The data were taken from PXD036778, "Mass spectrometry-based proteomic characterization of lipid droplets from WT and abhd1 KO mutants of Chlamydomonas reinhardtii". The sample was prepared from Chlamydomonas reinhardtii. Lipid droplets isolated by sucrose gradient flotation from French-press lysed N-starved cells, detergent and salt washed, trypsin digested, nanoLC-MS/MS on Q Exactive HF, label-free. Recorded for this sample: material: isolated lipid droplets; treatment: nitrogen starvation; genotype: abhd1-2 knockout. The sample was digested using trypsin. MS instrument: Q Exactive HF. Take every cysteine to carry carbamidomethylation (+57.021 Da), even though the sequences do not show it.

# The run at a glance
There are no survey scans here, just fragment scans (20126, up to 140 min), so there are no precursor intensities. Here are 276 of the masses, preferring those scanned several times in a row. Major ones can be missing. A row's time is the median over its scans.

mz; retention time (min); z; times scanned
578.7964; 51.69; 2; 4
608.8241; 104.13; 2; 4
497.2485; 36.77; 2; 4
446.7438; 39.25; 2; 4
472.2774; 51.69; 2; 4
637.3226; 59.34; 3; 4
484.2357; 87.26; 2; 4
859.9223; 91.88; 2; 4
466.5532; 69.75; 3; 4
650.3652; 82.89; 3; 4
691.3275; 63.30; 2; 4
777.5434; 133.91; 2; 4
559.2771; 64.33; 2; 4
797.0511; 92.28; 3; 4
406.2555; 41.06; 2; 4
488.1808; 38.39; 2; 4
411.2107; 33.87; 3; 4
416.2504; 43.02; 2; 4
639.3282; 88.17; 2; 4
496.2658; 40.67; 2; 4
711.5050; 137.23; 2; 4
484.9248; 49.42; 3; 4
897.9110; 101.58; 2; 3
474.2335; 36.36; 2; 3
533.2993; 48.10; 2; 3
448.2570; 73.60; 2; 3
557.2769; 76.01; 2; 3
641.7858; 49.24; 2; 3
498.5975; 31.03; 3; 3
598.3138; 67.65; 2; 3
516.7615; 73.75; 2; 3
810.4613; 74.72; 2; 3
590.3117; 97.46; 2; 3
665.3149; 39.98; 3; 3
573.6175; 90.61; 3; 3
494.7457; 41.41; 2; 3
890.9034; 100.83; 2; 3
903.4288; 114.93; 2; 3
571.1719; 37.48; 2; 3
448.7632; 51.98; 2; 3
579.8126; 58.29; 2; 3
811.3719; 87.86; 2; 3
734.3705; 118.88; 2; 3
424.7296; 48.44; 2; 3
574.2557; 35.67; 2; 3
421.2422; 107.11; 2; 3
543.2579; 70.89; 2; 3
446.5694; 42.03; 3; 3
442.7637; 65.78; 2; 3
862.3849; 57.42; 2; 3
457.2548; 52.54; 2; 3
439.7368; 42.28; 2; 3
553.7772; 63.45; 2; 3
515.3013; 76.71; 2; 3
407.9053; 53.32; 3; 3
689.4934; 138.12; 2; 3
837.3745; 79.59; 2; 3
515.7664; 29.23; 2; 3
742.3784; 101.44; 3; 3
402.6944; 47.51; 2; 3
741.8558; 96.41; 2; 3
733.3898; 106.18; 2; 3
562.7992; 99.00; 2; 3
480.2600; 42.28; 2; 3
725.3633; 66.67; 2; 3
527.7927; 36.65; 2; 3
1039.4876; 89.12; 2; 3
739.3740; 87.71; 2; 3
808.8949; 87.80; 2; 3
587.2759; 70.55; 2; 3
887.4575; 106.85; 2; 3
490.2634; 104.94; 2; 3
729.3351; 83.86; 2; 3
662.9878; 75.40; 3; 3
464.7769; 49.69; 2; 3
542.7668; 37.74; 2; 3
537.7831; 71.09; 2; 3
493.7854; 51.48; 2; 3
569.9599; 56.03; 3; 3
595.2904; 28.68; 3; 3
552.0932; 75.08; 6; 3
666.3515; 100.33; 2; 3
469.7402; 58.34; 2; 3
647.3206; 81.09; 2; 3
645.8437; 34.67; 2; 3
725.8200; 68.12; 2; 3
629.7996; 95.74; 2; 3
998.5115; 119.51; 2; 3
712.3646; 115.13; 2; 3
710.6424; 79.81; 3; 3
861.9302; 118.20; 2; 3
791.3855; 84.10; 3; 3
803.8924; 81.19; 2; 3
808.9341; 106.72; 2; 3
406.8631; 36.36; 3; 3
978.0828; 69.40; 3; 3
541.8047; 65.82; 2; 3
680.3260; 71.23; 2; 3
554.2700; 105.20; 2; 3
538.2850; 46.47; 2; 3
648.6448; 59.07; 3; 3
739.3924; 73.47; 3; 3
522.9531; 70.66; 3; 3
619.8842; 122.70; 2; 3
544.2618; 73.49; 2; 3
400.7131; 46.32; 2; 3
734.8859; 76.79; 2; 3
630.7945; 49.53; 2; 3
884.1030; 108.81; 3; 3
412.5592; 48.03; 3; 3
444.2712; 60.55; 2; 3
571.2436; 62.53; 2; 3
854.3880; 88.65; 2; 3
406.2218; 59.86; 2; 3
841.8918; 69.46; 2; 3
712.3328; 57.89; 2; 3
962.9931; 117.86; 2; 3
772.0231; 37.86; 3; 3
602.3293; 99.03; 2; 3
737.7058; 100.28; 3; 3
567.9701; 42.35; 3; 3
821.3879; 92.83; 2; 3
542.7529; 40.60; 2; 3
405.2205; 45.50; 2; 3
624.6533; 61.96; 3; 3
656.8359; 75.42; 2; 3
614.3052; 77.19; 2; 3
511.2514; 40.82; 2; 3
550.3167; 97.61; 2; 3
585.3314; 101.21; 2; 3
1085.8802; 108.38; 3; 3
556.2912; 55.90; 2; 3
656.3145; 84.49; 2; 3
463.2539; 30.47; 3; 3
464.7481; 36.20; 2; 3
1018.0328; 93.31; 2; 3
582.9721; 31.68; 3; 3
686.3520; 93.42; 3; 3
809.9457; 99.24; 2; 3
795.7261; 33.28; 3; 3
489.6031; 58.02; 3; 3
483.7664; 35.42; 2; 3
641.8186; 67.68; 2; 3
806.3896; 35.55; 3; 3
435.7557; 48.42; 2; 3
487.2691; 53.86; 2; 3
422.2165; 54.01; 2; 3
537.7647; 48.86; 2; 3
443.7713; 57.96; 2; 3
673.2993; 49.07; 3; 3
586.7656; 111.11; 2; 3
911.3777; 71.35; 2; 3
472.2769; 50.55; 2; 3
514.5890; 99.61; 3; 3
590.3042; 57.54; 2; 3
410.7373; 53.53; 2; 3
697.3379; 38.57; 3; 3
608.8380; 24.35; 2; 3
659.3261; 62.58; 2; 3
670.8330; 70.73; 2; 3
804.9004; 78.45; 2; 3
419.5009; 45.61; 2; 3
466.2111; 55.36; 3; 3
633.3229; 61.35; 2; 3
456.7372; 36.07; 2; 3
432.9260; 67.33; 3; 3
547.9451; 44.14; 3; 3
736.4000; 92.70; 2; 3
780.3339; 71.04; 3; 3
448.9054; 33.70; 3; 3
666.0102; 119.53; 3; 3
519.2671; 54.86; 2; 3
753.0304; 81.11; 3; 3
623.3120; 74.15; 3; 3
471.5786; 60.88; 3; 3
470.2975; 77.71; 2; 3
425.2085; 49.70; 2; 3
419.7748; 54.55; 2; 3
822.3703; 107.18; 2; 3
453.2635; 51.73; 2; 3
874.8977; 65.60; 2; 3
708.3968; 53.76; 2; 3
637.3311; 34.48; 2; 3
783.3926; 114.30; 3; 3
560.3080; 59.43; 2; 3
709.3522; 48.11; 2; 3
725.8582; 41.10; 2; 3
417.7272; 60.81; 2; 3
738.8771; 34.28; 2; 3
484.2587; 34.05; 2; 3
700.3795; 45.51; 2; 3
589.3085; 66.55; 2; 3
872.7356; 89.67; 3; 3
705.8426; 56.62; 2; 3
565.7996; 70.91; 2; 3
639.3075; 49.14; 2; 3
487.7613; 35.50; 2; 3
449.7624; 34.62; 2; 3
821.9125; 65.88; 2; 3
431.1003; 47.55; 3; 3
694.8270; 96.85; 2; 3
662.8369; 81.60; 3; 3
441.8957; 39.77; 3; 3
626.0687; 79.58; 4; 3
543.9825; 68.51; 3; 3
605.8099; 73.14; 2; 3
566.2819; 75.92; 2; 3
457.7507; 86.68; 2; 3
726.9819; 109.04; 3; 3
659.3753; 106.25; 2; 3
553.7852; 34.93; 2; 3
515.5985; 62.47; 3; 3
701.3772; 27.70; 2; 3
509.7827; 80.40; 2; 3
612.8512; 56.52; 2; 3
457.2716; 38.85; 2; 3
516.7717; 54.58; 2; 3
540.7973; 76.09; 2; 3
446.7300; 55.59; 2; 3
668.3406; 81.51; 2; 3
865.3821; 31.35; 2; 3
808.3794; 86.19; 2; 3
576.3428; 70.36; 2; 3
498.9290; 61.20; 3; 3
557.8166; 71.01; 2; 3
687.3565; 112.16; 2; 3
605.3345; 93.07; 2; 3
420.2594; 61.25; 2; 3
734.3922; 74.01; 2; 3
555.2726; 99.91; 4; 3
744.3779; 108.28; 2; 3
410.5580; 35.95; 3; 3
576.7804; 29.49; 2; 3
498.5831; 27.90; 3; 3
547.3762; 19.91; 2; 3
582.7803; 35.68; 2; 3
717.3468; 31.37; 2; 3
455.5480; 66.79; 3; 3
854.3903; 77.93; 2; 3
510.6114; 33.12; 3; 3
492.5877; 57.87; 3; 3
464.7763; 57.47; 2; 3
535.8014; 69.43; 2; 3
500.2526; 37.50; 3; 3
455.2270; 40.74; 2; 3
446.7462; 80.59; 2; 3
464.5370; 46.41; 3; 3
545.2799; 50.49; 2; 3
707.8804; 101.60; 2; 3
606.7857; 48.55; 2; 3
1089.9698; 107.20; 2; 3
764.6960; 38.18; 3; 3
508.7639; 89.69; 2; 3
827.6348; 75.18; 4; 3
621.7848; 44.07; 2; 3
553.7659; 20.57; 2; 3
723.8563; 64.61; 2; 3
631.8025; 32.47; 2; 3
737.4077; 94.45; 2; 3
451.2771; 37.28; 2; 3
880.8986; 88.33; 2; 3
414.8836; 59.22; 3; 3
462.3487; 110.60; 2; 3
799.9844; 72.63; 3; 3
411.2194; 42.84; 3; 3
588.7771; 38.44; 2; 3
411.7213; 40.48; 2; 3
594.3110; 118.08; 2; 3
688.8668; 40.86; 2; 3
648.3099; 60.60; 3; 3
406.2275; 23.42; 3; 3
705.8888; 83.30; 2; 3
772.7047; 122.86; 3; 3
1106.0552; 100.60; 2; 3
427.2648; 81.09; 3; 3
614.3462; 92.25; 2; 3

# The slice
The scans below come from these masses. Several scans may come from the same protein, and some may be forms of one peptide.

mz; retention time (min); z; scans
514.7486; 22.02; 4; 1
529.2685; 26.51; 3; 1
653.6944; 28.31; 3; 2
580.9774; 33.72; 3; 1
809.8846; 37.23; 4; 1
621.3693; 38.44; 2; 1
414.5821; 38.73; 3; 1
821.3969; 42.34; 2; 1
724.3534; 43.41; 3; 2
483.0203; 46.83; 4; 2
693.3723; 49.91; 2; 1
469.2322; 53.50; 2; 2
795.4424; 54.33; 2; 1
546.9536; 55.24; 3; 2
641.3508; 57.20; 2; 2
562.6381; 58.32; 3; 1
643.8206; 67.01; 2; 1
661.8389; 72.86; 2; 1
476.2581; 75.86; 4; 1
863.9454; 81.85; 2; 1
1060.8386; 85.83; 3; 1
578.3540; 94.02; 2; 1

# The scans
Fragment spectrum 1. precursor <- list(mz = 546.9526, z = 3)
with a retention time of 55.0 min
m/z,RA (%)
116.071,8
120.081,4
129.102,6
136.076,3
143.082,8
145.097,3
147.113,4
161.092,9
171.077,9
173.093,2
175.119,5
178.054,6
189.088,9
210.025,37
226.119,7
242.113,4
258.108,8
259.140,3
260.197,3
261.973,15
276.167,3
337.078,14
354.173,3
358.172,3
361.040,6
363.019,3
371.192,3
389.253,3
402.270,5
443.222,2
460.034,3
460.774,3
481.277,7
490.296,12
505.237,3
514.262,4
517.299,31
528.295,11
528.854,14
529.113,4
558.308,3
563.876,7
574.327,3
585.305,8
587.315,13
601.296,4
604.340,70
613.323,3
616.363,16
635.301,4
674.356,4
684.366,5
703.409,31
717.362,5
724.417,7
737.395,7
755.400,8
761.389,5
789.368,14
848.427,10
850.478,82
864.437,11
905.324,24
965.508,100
Interpreted peaks: y_8 = 965.508 | y_7 = 850.478 | y_5 = 604.340 | y_6 = 703.409 | b_8 = 789.368 | y_5-NH3 = 587.315 | y_4 = 490.296 | a_2 = 161.092 | b_2-H2O = 171.077 | b_2 = 189.088 | y_1 = 175.119 | y_13-NH3^2+ = 717.362 | immonium F = 120.081 | b_7 = 674.356 | b_3-H2O = 242.113 | y_2 = 276.167 | int(TA-CO) = 145.097 | int(NKDF) = 505.237 | y_2-NH3 = 259.140 | y_3 = 389.253 | int(NKD) = 358.172 | int(TA) = 173.093
Interpretation: STATANKDFVNTLTR (confidence 99%)
Protein: Dolichyl-diphosphooligosaccharide--protein glycosyltransferase 48 kDa subunit (CHLRE_14g614100v5, A0A2K3CXI7)

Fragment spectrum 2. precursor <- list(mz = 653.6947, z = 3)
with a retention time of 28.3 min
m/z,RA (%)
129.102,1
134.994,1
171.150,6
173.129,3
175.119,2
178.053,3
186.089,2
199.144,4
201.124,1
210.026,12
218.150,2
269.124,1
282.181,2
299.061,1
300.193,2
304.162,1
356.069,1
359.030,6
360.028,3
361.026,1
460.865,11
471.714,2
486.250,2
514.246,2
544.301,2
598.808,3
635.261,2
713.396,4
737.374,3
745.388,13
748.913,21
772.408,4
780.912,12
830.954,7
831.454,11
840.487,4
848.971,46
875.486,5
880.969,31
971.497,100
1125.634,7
Interpreted peaks: y_16-CH4SO^2+ = 848.971 | y_16^2+ = 880.969 | y_14-CH4SO^2+ = 748.913 | y_13^2+ = 745.388 | y_14^2+ = 780.912 | a_2 = 171.150 | y_13-CH4SO^2+ = 713.396 | b_2 = 199.144 | b_3 = 300.193 | b_3-H2O = 282.181 | y_2 = 218.150 | y_1-H2O = 129.102 | y_2-NH3 = 201.124
Interpretation: VVTVASVTHRTTVM[+15.9949]KDAK (confidence 90%)
Protein: Uncharacterized protein (CHLRE_16g685400v5, A8ISA5)

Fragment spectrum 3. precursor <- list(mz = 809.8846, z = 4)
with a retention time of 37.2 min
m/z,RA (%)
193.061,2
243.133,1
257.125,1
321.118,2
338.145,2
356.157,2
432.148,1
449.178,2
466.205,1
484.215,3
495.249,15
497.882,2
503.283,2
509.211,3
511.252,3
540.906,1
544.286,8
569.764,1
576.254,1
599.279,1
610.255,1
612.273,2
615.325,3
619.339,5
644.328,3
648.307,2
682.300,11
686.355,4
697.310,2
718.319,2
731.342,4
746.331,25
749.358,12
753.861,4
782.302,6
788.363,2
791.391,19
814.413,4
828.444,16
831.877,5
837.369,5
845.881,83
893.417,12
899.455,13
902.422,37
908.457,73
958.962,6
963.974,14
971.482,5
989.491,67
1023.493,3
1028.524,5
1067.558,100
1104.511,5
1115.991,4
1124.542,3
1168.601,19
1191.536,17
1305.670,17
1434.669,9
Interpreted peaks: b_16^2+ = 845.881 | y_9 = 989.491 | b_17^2+ = 902.422 | b_14^2+ = 746.331 | y_7 = 791.391 | y_11 = 1191.536 | y_9^2+ = 495.249 | b_17-H2O^2+ = 893.417 | y_27^4+ = 749.358 | b_13^2+ = 682.300 | b_8 = 782.302 | b_18^2+ = 958.962 | y_10 = 1104.511 | b_16-NH3^2+ = 837.369 | y_5 = 619.339 | y_9-H2O = 971.482 | b_21-NH3^2+ = 1115.991 | b_19^2+ = 1023.493 | b_5 = 509.211 | b_10^3+ = 356.157 | b_14^3+ = 497.882 | b_6 = 610.255 | int(LE) = 243.133 | int(QQ) = 257.125
Interpretation: GQGHETGDQRAPEQQALLESDPTGDSKEQK (confidence 90%)
Protein: PPM-type phosphatase domain-containing protein (CHLRE_04g212300v5, A0A2K3DTX8)

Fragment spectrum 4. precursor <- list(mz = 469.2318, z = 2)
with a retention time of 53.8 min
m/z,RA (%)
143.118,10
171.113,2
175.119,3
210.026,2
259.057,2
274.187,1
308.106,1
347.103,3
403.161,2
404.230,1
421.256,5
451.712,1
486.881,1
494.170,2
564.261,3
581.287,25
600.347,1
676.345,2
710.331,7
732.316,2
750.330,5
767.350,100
Interpreted peaks: y_6 = 767.350 | y_4 = 581.287 | a_2 = 143.118 | y_5 = 710.331 | y_3 = 421.256 | y_6-NH3 = 750.330 | int(GEC) = 347.103 | y_1 = 175.119 | y_4-NH3 = 564.261 | b_2 = 171.113 | int(GECF) = 494.170 | y_3-NH3 = 404.230 | int(CF) = 308.106 | y_2 = 274.187
Interpretation: GIGECFVR (confidence 99%)
Protein: ADP,ATP carrier protein (ABT, P27080)

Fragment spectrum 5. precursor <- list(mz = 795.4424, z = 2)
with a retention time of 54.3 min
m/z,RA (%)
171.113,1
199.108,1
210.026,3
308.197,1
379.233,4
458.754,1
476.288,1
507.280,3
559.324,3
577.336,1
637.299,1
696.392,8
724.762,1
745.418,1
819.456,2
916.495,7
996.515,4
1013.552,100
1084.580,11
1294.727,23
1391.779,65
Interpreted peaks: y_9 = 1013.552 | y_13 = 1391.779 | y_12 = 1294.727 | y_10 = 1084.580 | y_13^2+ = 696.392 | y_8 = 916.495 | int(PPLA) = 379.233 | y_9^2+ = 507.280 | b_6-H2O = 559.324 | b_6 = 577.336 | b_2 = 199.108 | a_2 = 171.113 | int(PPPLA) = 476.288 | int(PPL) = 308.197 | y_8^2+ = 458.754
Interpretation: TPPPLAPPPPQPQPR (confidence 90%)
Protein: PPM-type phosphatase domain-containing protein (CHLRE_04g212300v5, A0A2K3DTX8)

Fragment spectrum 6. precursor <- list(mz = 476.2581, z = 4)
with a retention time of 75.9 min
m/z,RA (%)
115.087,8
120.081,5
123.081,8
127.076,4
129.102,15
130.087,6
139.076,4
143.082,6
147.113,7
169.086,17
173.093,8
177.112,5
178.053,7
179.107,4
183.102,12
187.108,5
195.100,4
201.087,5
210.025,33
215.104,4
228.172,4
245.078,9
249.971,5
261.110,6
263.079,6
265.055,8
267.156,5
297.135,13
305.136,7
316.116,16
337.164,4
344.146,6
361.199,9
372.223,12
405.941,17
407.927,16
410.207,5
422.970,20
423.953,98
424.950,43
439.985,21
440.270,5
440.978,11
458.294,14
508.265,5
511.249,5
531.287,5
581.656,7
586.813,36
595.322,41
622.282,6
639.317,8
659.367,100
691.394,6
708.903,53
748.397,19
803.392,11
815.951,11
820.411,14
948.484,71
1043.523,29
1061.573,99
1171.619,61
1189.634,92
Interpreted peaks: y_11^2+ = 659.367 | y_9 = 1061.573 | y_10 = 1189.634 | y_8 = 948.484 | y_10-H2O = 1171.619 | y_12^2+ = 708.903 | y_10^2+ = 595.322 | y_10-NH3^2+ = 586.813 | int(AED) = 316.116 | y_1-H2O = 129.102 | y_4 = 372.223 | y_14^2+ = 815.951 | int(ED) = 245.078 | a_2 = 115.087 | int(AE-CO) = 173.093 | y_1 = 147.113 | b_2 = 143.082 | int(EDV) = 344.146 | y_6 = 691.394 | y_1-NH3 = 130.087 | int(AE) = 201.087 | int(DV-CO) = 187.108 | y_9^2+ = 531.287 | int(VK) = 228.172 | int(DV) = 215.104
Interpretation: AAEDVVKQIQERYPGAK (confidence 99%)
Protein: Uncharacterized protein (CHLRE_16g685400v5, A8ISA5)

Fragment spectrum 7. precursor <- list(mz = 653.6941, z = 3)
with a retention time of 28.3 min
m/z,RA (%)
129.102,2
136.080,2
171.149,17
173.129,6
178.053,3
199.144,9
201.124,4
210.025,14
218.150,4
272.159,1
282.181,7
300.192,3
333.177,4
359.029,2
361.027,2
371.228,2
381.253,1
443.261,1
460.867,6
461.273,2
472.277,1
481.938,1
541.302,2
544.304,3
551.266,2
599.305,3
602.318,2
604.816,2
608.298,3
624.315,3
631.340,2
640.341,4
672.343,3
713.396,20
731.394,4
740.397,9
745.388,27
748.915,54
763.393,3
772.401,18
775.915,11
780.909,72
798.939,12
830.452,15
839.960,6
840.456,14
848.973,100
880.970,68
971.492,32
Same precursor as scan 2 and at about the same time. Recurring here: that scan's b_2, b_3, y_2, y_13^2+, y_14^2+ and y_16^2+.
Interpreted peaks: y_16-CH4SO^2+ = 848.973 | y_14^2+ = 780.909 | y_16^2+ = 880.970 | y_14-CH4SO^2+ = 748.915 | y_13^2+ = 745.388 | y_13-CH4SO^2+ = 713.396 | y_14-NH3^2+ = 772.401 | a_2 = 171.149 | y_15^2+ = 830.452 | b_2 = 199.144 | b_3-H2O = 282.181 | y_3 = 333.177 | y_2 = 218.150 | y_2-NH3 = 201.124 | b_3 = 300.192 | y_5 = 608.298 | y_4 = 461.273 | y_1-H2O = 129.102 | int(VTVA) = 371.228 | int(TVA) = 272.159 | y_4-H2O = 443.261 | b_4-H2O = 381.253
Interpretation: VVTVASVTHRTTVM[+15.9949]KDAK (confidence 90%)
Protein: Uncharacterized protein (CHLRE_16g685400v5, A8ISA5)

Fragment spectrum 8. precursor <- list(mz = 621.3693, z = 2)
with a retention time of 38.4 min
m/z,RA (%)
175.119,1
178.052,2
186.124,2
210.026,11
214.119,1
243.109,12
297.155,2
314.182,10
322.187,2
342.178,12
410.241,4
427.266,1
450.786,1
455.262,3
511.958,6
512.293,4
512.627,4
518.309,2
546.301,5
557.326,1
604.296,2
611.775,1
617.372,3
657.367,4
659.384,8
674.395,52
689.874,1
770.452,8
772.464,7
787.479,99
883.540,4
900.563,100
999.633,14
Interpreted peaks: y_8 = 900.563 | y_7 = 787.479 | y_6 = 674.395 | y_9 = 999.633 | b_3 = 243.109 | b_4 = 342.178 | a_4 = 314.182 | y_7-NH3 = 770.452 | y_6-NH3 = 657.367 | y_8-NH3 = 883.540 | b_5 = 455.262 | y_5 = 617.372 | int(NV-CO) = 186.124 | y_4 = 518.309 | y_8^2+ = 450.786 | a_5 = 427.266 | int(NV) = 214.119
Interpretation: GANVILGVRNTK (confidence 99%)
Protein: Uncharacterized protein (CHLRE_16g685400v5, A8ISA5)

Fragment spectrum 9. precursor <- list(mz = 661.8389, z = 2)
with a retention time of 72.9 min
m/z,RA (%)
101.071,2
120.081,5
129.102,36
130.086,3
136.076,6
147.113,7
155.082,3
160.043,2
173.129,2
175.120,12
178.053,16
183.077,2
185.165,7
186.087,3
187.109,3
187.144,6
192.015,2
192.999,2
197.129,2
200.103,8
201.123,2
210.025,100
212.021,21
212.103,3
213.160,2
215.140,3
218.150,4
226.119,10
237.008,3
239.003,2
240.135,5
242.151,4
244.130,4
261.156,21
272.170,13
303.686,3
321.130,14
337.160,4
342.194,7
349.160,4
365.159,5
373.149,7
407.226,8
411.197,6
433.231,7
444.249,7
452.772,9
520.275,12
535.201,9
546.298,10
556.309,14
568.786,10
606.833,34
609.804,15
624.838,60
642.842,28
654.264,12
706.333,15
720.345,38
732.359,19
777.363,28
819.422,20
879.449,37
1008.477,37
Interpreted peaks: y_7 = 879.449 | y_8 = 1008.477 | y_1-H2O = 129.102 | b_7 = 777.363 | y_2 = 261.156 | y_6 = 732.359 | y_10-NH3^2+ = 609.804 | y_4 = 546.298 | y_9^2+ = 568.786 | int(ADW) = 373.149 | y_1 = 147.113 | b_4 = 444.249 | immonium F = 120.081 | y_2-NH3 = 244.130 | y_1-NH3 = 130.086 | b_2 = 187.109
Interpretation: SVKEFADWVNK (confidence 99%)
Protein: Uncharacterized protein (CHLRE_16g685400v5, A8ISA5)

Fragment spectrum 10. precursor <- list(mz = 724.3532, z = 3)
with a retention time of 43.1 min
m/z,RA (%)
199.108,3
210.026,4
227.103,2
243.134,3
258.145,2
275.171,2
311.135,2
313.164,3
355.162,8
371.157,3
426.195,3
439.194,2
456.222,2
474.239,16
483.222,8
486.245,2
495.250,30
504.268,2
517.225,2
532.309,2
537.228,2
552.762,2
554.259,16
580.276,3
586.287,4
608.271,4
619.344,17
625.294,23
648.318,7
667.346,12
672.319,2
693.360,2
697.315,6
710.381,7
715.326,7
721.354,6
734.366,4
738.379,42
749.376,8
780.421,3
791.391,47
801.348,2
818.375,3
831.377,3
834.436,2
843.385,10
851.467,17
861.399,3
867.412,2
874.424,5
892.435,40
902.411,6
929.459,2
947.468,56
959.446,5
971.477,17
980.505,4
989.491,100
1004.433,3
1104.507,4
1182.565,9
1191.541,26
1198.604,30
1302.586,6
Compared with scan 3, this peptide measures about 1065.47 Da lighter. The peaks in common include scan 3's y_5, y_7, y_9, y_9^2+, y_10 and y_11.
Interpreted peaks: y_9 = 989.491 | y_7 = 791.391 | b_7 = 738.379 | y_8 = 892.435 | y_9^2+ = 495.250 | y_11 = 1191.541 | b_6 = 625.294 | y_5 = 619.344 | y_9-H2O = 971.477 | b_8 = 851.467 | b_5 = 554.259 | int(PEQQAL) = 667.346 | b_11 = 1182.565 | int(PEQQ) = 483.222 | int(PEQ) = 355.162 | a_7 = 710.381 | y_12-H2O = 1302.586 | b_7-NH3 = 721.354 | y_8-H2O = 874.424 | y_10 = 1104.507 | int(PTGDSK) = 586.287 | b_6-NH3 = 608.271 | y_6 = 734.366 | b_9 = 980.505 | b_4 = 426.195 | int(DPTG) = 371.157 | int(LE) = 243.134 | int(PT) = 199.108 | y_10^2+ = 552.762 | y_9-H2O^2+ = 486.245 | y_4 = 532.309 | int(PE) = 227.103 | b_5-NH3 = 537.228 | y_2 = 275.171 | y_2-NH3 = 258.145 | b_8-NH3 = 834.436
Interpretation: APEQQALLESDPTGDSKEQK (confidence 99%)
Protein: PPM-type phosphatase domain-containing protein (CHLRE_04g212300v5, A0A2K3DTX8)

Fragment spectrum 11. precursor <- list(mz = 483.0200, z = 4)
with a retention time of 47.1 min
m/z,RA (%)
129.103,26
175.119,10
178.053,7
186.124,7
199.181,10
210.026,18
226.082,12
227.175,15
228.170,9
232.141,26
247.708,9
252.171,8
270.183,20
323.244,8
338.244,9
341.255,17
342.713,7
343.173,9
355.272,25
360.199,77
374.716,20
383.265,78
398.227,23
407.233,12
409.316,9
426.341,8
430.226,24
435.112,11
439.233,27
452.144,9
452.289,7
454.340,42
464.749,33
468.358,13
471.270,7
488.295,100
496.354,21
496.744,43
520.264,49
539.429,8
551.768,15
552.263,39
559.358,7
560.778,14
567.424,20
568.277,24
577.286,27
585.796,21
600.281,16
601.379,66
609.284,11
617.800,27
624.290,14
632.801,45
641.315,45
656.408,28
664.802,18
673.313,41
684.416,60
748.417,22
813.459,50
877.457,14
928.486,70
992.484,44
Interpreted peaks: y_4 = 488.295 | y_3 = 360.199 | y_8-CH4SO = 928.486 | y_5 = 601.379 | y_6-CH4SO = 684.416 | y_7-CH4SO = 813.459 | y_8 = 992.484 | y_8^2+ = 496.744 | b_4 = 454.340 | y_11-NH3^2+ = 673.313 | y_9-NH3^2+ = 552.263 | y_8-CH4SO^2+ = 464.749 | y_10^2+ = 617.800 | y_7^2+ = 439.233 | y_2 = 232.141 | int(KLL) = 355.272 | y_7-H2O^2+ = 430.226 | y_6 = 748.417 | y_10-CH4SO^2+ = 585.796 | b_5 = 567.424 | b_3 = 341.255 | int(LL) = 227.175 | y_9-H2O^2+ = 551.768 | y_7 = 877.457 | y_9^2+ = 560.778 | int(KLLI) = 468.358 | y_7-CH4SO^2+ = 407.233 | y_10-NH3^2+ = 609.284 | int(LL-CO) = 199.181 | y_1 = 175.119 | b_2 = 228.170 | y_3-NH3 = 343.173 | b_3-H2O = 323.244 | a_5 = 539.429 | y_4-NH3 = 471.270
Interpretation: VKLLIQNQDEM[+15.9949]IKQGR (confidence 99%)
Protein: ADP,ATP carrier protein (ABT, P27080)

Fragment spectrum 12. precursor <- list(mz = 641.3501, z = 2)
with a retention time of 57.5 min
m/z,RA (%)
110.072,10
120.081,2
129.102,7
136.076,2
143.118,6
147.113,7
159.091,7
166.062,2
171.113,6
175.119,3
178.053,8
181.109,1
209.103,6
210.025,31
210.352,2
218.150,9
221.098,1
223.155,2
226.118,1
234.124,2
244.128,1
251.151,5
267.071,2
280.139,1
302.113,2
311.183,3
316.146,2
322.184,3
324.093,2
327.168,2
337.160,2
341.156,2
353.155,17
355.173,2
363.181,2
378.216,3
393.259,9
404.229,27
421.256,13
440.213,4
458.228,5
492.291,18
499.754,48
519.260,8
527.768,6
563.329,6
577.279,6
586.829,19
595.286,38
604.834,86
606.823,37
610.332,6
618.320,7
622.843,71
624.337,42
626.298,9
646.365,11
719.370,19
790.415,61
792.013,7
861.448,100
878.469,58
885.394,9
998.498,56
Interpreted peaks: y_8 = 861.448 | y_7 = 790.415 | b_9 = 878.469 | y_9 = 998.498 | y_9^2+ = 499.754 | y_3 = 404.229 | y_6 = 719.370 | b_5 = 492.291 | b_4 = 421.256 | b_7-H2O = 646.365 | immonium H = 110.072 | a_4 = 393.259 | y_2 = 218.150 | y_4 = 519.260 | immonium W = 159.091 | y_5 = 618.320 | y_1 = 147.113 | y_1-H2O = 129.102 | b_6 = 563.329 | b_2 = 171.113 | int(HA) = 209.103 | a_2 = 143.118 | int(IH) = 251.151 | int(IHA) = 322.184 | int(DW) = 302.113 | int(IH-CO) = 223.155 | int(HA-CO) = 181.109 | int(HAA) = 280.139 | int(AAT-H2O) = 226.118 | int(AAT) = 244.128
Interpretation: AVIHAATVDWAK (confidence 99%)
Protein: Uncharacterized protein (CHLRE_16g685400v5, A8ISA5)

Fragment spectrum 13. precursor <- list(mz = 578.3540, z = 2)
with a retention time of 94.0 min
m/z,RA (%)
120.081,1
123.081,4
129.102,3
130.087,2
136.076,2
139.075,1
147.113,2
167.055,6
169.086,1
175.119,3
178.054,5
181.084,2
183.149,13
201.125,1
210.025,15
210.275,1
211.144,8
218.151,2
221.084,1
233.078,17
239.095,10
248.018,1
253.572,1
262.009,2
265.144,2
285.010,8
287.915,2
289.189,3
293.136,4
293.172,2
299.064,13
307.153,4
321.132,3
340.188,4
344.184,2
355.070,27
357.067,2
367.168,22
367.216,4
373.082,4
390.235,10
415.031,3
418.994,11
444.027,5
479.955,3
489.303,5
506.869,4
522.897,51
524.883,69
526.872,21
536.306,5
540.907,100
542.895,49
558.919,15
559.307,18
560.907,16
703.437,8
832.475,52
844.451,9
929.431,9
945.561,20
Interpreted peaks: y_8 = 832.475 | y_9 = 945.561 | a_2 = 183.149 | y_4 = 390.235 | b_2 = 211.144 | y_7 = 703.437 | b_5-H2O = 536.306 | y_5 = 489.303 | y_1-H2O = 129.102 | y_3 = 289.189 | y_2 = 218.151 | y_1 = 147.113 | y_1-NH3 = 130.087 | y_2-NH3 = 201.125
Interpretation: LPLETIVTAAK (confidence 99%)
Protein: AAA+ ATPase domain-containing protein (CHLRE_17g747247v5, A0A2K3CS49)

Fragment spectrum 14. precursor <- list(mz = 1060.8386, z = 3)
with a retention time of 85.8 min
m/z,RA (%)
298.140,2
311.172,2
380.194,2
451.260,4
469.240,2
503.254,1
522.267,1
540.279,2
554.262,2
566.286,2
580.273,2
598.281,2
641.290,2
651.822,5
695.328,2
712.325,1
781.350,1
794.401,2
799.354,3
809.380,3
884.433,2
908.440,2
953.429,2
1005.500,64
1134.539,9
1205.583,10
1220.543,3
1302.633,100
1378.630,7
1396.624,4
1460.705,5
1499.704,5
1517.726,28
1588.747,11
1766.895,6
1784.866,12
Interpreted peaks: y_11 = 1302.633 | y_8 = 1005.500 | y_14 = 1517.726 | y_17 = 1784.866 | y_15 = 1588.747 | y_10 = 1205.583 | y_9 = 1134.539 | b_17-H2O = 1378.630 | y_17-H2O = 1766.895 | y_11^2+ = 651.822 | y_13 = 1460.705 | y_14-H2O = 1499.704 | y_3 = 451.260 | b_17 = 1396.624 | y_6 = 809.380 | b_10 = 799.354 | b_15-H2O = 1220.543 | b_6 = 469.240 | y_4 = 566.286 | b_12 = 953.429 | b_5-H2O = 380.194 | int(PAE) = 298.140 | b_7 = 540.279 | int(PVN) = 311.172 | y_7 = 908.440 | y_5 = 695.328 | y_17-NH3^2+ = 884.433 | b_10-H2O = 781.350 | b_7-H2O = 522.267 | b_9 = 712.325 | y_8^2+ = 503.254
Interpretation: SAPAAAAGDSPGPSTSAPVAGGTPAEPVNEDYLR (confidence 99%)
Protein: PPM-type phosphatase domain-containing protein (CHLRE_04g212300v5, A0A2K3DTX8)

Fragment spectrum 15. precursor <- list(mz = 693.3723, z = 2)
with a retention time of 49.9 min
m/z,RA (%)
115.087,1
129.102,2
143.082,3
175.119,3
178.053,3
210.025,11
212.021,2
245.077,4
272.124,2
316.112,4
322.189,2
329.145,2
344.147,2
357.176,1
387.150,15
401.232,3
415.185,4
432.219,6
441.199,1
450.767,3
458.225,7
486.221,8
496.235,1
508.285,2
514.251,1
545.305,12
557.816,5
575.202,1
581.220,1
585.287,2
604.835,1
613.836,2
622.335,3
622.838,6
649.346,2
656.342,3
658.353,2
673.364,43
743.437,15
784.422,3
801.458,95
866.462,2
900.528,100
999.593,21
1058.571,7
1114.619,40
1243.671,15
Relative to scan 6, this peptide measures about 516.27 Da lighter. The peaks in common include that scan's b_2. Moved by the same mass, divided by the ion's charge: scan 6's y_6 to 175.119 (y_1 here), y_8 to 432.219 (y_3 here), y_9 to 545.305 (y_4 here), y_10 to 673.364 (y_5 here), y_11^2+ to 401.232 (y_6^2+ here).
Interpreted peaks: y_7 = 900.528 | y_6 = 801.458 | y_5 = 673.364 | y_9 = 1114.619 | y_8 = 999.593 | y_10 = 1243.671 | b_4 = 387.150 | y_4 = 545.305 | b_5 = 486.221 | a_5 = 458.225 | y_3 = 432.219 | y_9^2+ = 557.816 | int(ED) = 245.077 | int(AEDV) = 415.185 | int(AED) = 316.112 | y_5-NH3 = 656.342 | y_6^2+ = 401.232 | y_1 = 175.119 | b_2 = 143.082 | y_10^2+ = 622.335 | y_7^2+ = 450.767 | b_6 = 585.287 | b_3 = 272.124 | int(EDV) = 344.147 | y_11-NH3^2+ = 649.346 | a_2 = 115.087
Interpretation: AAEDVVKQIQER (confidence 99%)
Protein: Uncharacterized protein (CHLRE_16g685400v5, A8ISA5)

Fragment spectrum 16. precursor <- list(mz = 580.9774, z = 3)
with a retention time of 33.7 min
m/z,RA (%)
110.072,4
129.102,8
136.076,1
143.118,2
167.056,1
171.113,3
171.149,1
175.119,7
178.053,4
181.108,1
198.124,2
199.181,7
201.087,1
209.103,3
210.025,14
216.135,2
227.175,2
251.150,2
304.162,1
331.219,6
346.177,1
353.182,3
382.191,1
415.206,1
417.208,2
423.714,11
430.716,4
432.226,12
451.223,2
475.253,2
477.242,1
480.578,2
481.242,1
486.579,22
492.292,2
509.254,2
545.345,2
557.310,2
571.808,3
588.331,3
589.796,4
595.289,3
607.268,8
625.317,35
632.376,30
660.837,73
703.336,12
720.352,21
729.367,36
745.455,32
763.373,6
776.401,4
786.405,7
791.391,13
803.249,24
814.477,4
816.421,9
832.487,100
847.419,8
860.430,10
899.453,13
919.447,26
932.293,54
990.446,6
Compared with scan 12, the neutral mass is about 459.22 Da heavier. Recurring here: that scan's b_2 and b_5. Moved by the same mass, divided by the ion's charge: that scan's y_9^2+ to 729.367 (y_12^2+ here).
Interpreted peaks: y_11^2+ = 660.837 | y_12^2+ = 729.367 | y_10^2+ = 625.317 | y_12^3+ = 486.579 | y_12-H2O^2+ = 720.352 | y_6^2+ = 432.226 | y_6-NH3^2+ = 423.714 | y_1 = 175.119 | y_2 = 331.219 | immonium H = 110.072 | y_9^2+ = 589.796 | b_2 = 171.113 | b_5 = 492.292 | a_2 = 143.118 | y_4-NH3 = 557.310
Interpretation: AVIHAATVDW[+31.9898]AKDRR (confidence 85%)
Protein: Uncharacterized protein (CHLRE_16g685400v5, A8ISA5)

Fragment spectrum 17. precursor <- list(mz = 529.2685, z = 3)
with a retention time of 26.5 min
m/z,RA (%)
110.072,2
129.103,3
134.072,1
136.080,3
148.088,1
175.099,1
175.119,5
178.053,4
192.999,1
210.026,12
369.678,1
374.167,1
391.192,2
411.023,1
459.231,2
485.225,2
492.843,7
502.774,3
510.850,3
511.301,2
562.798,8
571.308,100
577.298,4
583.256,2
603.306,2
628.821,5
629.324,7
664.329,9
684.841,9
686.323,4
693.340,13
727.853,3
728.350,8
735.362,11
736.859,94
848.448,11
Interpreted peaks: y_10^2+ = 571.308 | y_13^2+ = 736.859 | y_12^2+ = 693.340 | y_7 = 735.362 | y_8 = 848.448 | y_6 = 664.329 | y_10-NH3^2+ = 562.798 | y_13-NH3^2+ = 728.350 | y_11^2+ 13C = 629.324 | y_11^2+ = 628.821 | y_1 = 175.119 | y_5 = 577.298 | y_13-H2O^2+ = 727.853 | y_9^2+ = 502.774 | y_3 = 391.192 | immonium H = 110.072 | b_6^2+ = 369.678 | y_3-NH3 = 374.167
Interpretation: LSEDHRIASSVSER (confidence 99%)
Protein: PPM-type phosphatase domain-containing protein (CHLRE_04g212300v5, A0A2K3DTX8)

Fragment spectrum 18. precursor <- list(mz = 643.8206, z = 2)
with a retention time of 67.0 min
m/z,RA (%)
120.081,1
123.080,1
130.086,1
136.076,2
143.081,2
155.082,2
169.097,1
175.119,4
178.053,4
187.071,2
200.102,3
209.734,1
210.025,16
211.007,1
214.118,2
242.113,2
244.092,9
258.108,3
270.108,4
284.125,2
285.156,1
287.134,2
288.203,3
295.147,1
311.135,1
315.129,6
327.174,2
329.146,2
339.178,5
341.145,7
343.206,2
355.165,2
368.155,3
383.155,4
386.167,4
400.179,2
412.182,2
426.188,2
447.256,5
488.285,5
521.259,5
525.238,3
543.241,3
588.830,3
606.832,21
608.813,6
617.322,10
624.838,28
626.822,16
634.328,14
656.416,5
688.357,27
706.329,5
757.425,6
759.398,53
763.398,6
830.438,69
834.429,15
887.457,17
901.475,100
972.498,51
Interpreted peaks: y_9 = 901.475 | y_8 = 830.438 | y_7 = 759.398 | y_10 = 972.498 | y_6 = 688.357 | y_5 = 617.322 | b_3 = 244.092 | b_4 = 315.129 | y_4 = 488.285 | y_1 = 175.119 | b_5 = 386.167 | y_2 = 288.203 | int(ADA) = 258.108 | b_5-H2O = 368.155 | int(AAA) = 214.118 | int(ADAA) = 329.146 | a_4 = 287.134 | int(AD) = 187.071 | int(AA) = 143.081 | int(AAAA) = 285.156
Interpretation: GADAAAAAAEAELR (confidence 99%)
Protein: Uncharacterized protein (CHLRE_10g448350v5, A0A2K3DB00)

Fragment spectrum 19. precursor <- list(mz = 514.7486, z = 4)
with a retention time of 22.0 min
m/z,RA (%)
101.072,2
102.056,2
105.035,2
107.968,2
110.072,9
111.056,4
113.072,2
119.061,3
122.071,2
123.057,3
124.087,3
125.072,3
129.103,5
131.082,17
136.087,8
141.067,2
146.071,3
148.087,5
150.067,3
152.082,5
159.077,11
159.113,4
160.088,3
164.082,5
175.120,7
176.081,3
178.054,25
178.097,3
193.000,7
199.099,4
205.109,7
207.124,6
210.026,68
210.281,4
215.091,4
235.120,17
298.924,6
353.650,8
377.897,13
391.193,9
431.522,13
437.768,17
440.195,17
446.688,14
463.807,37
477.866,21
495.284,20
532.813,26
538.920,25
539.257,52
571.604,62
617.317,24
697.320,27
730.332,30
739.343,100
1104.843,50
Interpreted peaks: y_13^2+ = 739.343 | y_13-H2O^2+ = 730.332 | y_14^3+ = 538.920 | y_11^2+ = 617.317 | y_9^2+ = 495.284 | a_2 = 131.082 | y_8^2+ = 437.768 | b_2 = 159.077 | immonium H = 110.072 | y_1 = 175.120 | b_2-H2O = 141.067 | immonium E = 102.056
Interpretation: SASVPHEDEDDVSGKATRR (confidence 90%)
Protein: Uncharacterized protein (CHLRE_14g614800v5, A0A2K3CXH2)

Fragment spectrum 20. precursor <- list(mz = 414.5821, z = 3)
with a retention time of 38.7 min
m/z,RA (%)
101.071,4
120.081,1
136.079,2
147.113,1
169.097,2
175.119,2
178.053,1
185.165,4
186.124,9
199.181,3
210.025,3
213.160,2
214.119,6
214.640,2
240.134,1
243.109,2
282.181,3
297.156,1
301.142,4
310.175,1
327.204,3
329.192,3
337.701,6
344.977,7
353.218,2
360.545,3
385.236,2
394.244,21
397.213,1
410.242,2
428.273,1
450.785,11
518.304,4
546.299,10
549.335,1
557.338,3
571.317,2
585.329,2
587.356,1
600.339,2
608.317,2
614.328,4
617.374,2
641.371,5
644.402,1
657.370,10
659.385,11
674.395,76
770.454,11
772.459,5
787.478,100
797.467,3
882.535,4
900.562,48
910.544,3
The same neutral mass as scan 8, at another charge and at about the same time. Recurring here: that scan's b_3, y_4, y_5, y_6, y_7, y_8 and y_8^2+.
Interpreted peaks: y_7 = 787.478 | y_6 = 674.395 | y_8 = 900.562 | y_7^2+ = 394.244 | y_7-NH3 = 770.454 | y_8^2+ = 450.785 | y_6-NH3 = 657.370 | int(NV-CO) = 186.124 | int(NV) = 214.119 | y_6^2+ = 337.701 | int(VI-CO) = 185.165 | a_2 = 101.071 | y_4 = 518.304 | y_10^2+ = 557.338 | int(NVI) = 327.204 | y_5 = 617.374 | b_3 = 243.109 | y_7-H2O^2+ = 385.236 | int(VI) = 213.160 | y_1 = 147.113
Interpretation: GANVILGVRNTK (confidence 99%)
Protein: Uncharacterized protein (CHLRE_16g685400v5, A8ISA5)

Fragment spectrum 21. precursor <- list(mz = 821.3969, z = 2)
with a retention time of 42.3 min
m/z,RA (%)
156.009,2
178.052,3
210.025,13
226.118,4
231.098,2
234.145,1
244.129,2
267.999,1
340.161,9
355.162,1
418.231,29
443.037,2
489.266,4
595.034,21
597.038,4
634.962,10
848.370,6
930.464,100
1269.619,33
Interpreted peaks: y_9 = 930.464 | y_12 = 1269.619 | y_4 = 418.231 | int(PNQ) = 340.161 | b_3-H2O = 226.118 | y_5 = 489.266 | b_3 = 244.129 | int(TE) = 231.098 | b_4-H2O = 355.162 | y_2 = 234.145
Interpretation: AATEPNQPGTWAPSSK (confidence 90%)
Protein: Phospholipid scramblase (CHLRE_03g186350v5, A0A2K3DY16)

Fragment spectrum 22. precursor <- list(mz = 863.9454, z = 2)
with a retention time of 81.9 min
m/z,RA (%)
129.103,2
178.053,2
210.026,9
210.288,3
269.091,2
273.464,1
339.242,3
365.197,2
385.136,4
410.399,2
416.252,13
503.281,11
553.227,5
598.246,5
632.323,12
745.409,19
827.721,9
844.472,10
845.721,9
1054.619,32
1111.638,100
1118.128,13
Interpreted peaks: y_11 = 1111.638 | y_10 = 1054.619 | y_7 = 745.409 | y_4 = 416.252 | y_6 = 632.323 | y_5 = 503.281 | y_8 = 844.472 | b_6-H2O = 598.246 | b_4-H2O = 385.136 | y_1-H2O = 129.103
Interpretation: ETGDNVGPLVIESPTAK (confidence 90%)
Protein: Iron-binding zinc finger CDGSH type domain-containing protein (CHLRE_01g050550v5, A8HND3)

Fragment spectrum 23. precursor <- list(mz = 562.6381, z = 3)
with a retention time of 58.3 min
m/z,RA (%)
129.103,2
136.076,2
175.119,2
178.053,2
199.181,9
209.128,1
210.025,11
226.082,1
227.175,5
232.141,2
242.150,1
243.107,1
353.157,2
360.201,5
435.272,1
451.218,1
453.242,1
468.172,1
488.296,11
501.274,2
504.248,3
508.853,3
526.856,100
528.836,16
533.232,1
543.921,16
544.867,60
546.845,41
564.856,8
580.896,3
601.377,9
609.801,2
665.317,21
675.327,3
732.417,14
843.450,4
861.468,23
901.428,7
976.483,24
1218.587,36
Relative to scan 11, the neutral mass is about 243.16 Da lighter. Recurring here: scan 11's y_1, y_2, y_3, y_4 and y_5.
Interpreted peaks: y_10 = 1218.587 | y_8 = 976.483 | y_7 = 861.468 | y_11-NH3^2+ = 665.317 | y_6 = 732.417 | y_4 = 488.296 | y_5 = 601.377 | a_2 = 199.181 | y_3 = 360.201 | b_2 = 227.175 | y_7-H2O = 843.450 | y_2 = 232.141 | y_10^2+ = 609.801 | y_1 = 175.119
Interpretation: LLIQNQDEMIKQGR (confidence 99%)
Protein: ADP,ATP carrier protein (ABT, P27080)

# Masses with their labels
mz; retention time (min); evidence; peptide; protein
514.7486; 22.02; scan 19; SASVPHEDEDDVSGKATRR; Uncharacterized protein (A0A2K3CXH2)
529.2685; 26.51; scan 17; LSEDHRIASSVSER; PPM-type phosphatase domain-containing protein (A0A2K3DTX8)
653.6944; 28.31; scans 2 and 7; VVTVASVTHRTTVM[+15.9949]KDAK; Uncharacterized protein (A8ISA5)
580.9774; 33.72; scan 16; AVIHAATVDW[+31.9898]AKDRR; Uncharacterized protein (A8ISA5)
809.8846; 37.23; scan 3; GQGHETGDQRAPEQQALLESDPTGDSKEQK; PPM-type phosphatase domain-containing protein (A0A2K3DTX8)
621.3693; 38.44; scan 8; GANVILGVRNTK; Uncharacterized protein (A8ISA5)
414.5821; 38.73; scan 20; GANVILGVRNTK; Uncharacterized protein (A8ISA5)
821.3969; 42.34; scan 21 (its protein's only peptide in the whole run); AATEPNQPGTWAPSSK; Phospholipid scramblase (A0A2K3DY16) (rests on one peptide)
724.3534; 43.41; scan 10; APEQQALLESDPTGDSKEQK; PPM-type phosphatase domain-containing protein (A0A2K3DTX8)
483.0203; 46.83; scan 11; VKLLIQNQDEM[+15.9949]IKQGR; ABT
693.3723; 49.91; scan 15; AAEDVVKQIQER; Uncharacterized protein (A8ISA5)
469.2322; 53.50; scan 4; GIGECFVR; ABT
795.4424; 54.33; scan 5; TPPPLAPPPPQPQPR; PPM-type phosphatase domain-containing protein (A0A2K3DTX8)
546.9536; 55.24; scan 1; STATANKDFVNTLTR; Dolichyl-diphosphooligosaccharide--protein glycosyltransferase 48 kDa subunit (A0A2K3CXI7)
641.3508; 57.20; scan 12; AVIHAATVDWAK; Uncharacterized protein (A8ISA5)
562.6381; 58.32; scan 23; LLIQNQDEMIKQGR; ABT
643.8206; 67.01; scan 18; GADAAAAAAEAELR; Uncharacterized protein (A0A2K3DB00)
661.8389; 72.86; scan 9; SVKEFADWVNK; Uncharacterized protein (A8ISA5)
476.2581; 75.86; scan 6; AAEDVVKQIQERYPGAK; Uncharacterized protein (A8ISA5)
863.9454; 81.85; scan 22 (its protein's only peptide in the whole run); ETGDNVGPLVIESPTAK; Iron-binding zinc finger CDGSH type domain-containing protein (A8HND3) (rests on one peptide)
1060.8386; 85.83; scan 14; SAPAAAAGDSPGPSTSAPVAGGTPAEPVNEDYLR; PPM-type phosphatase domain-containing protein (A0A2K3DTX8)
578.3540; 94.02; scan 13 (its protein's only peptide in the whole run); LPLETIVTAAK; AAA+ ATPase domain-containing protein (A0A2K3CS49) (rests on one peptide)

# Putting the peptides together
- Scans 2, 6, 7, 8, 9, 12, 15, 16 and 20: 7 peptides of Uncharacterized protein (CHLRE_16g685400v5, A8ISA5). These scans cover residues 32-60, 74-84, 139-156 and 233-247 of its 355 residues.
- Scans 3, 5, 10, 14 and 17: 5 peptides of PPM-type phosphatase domain-containing protein (CHLRE_04g212300v5, A0A2K3DTX8). These scans cover residues 31-60, 112-145, 698-712 and 917-930 of its 1080 residues.
- Scans 4, 11 and 23: 3 peptides of ADP,ATP carrier protein (ABT, P27080). These scans cover residues 32-47 and 54-61 of its 308 residues.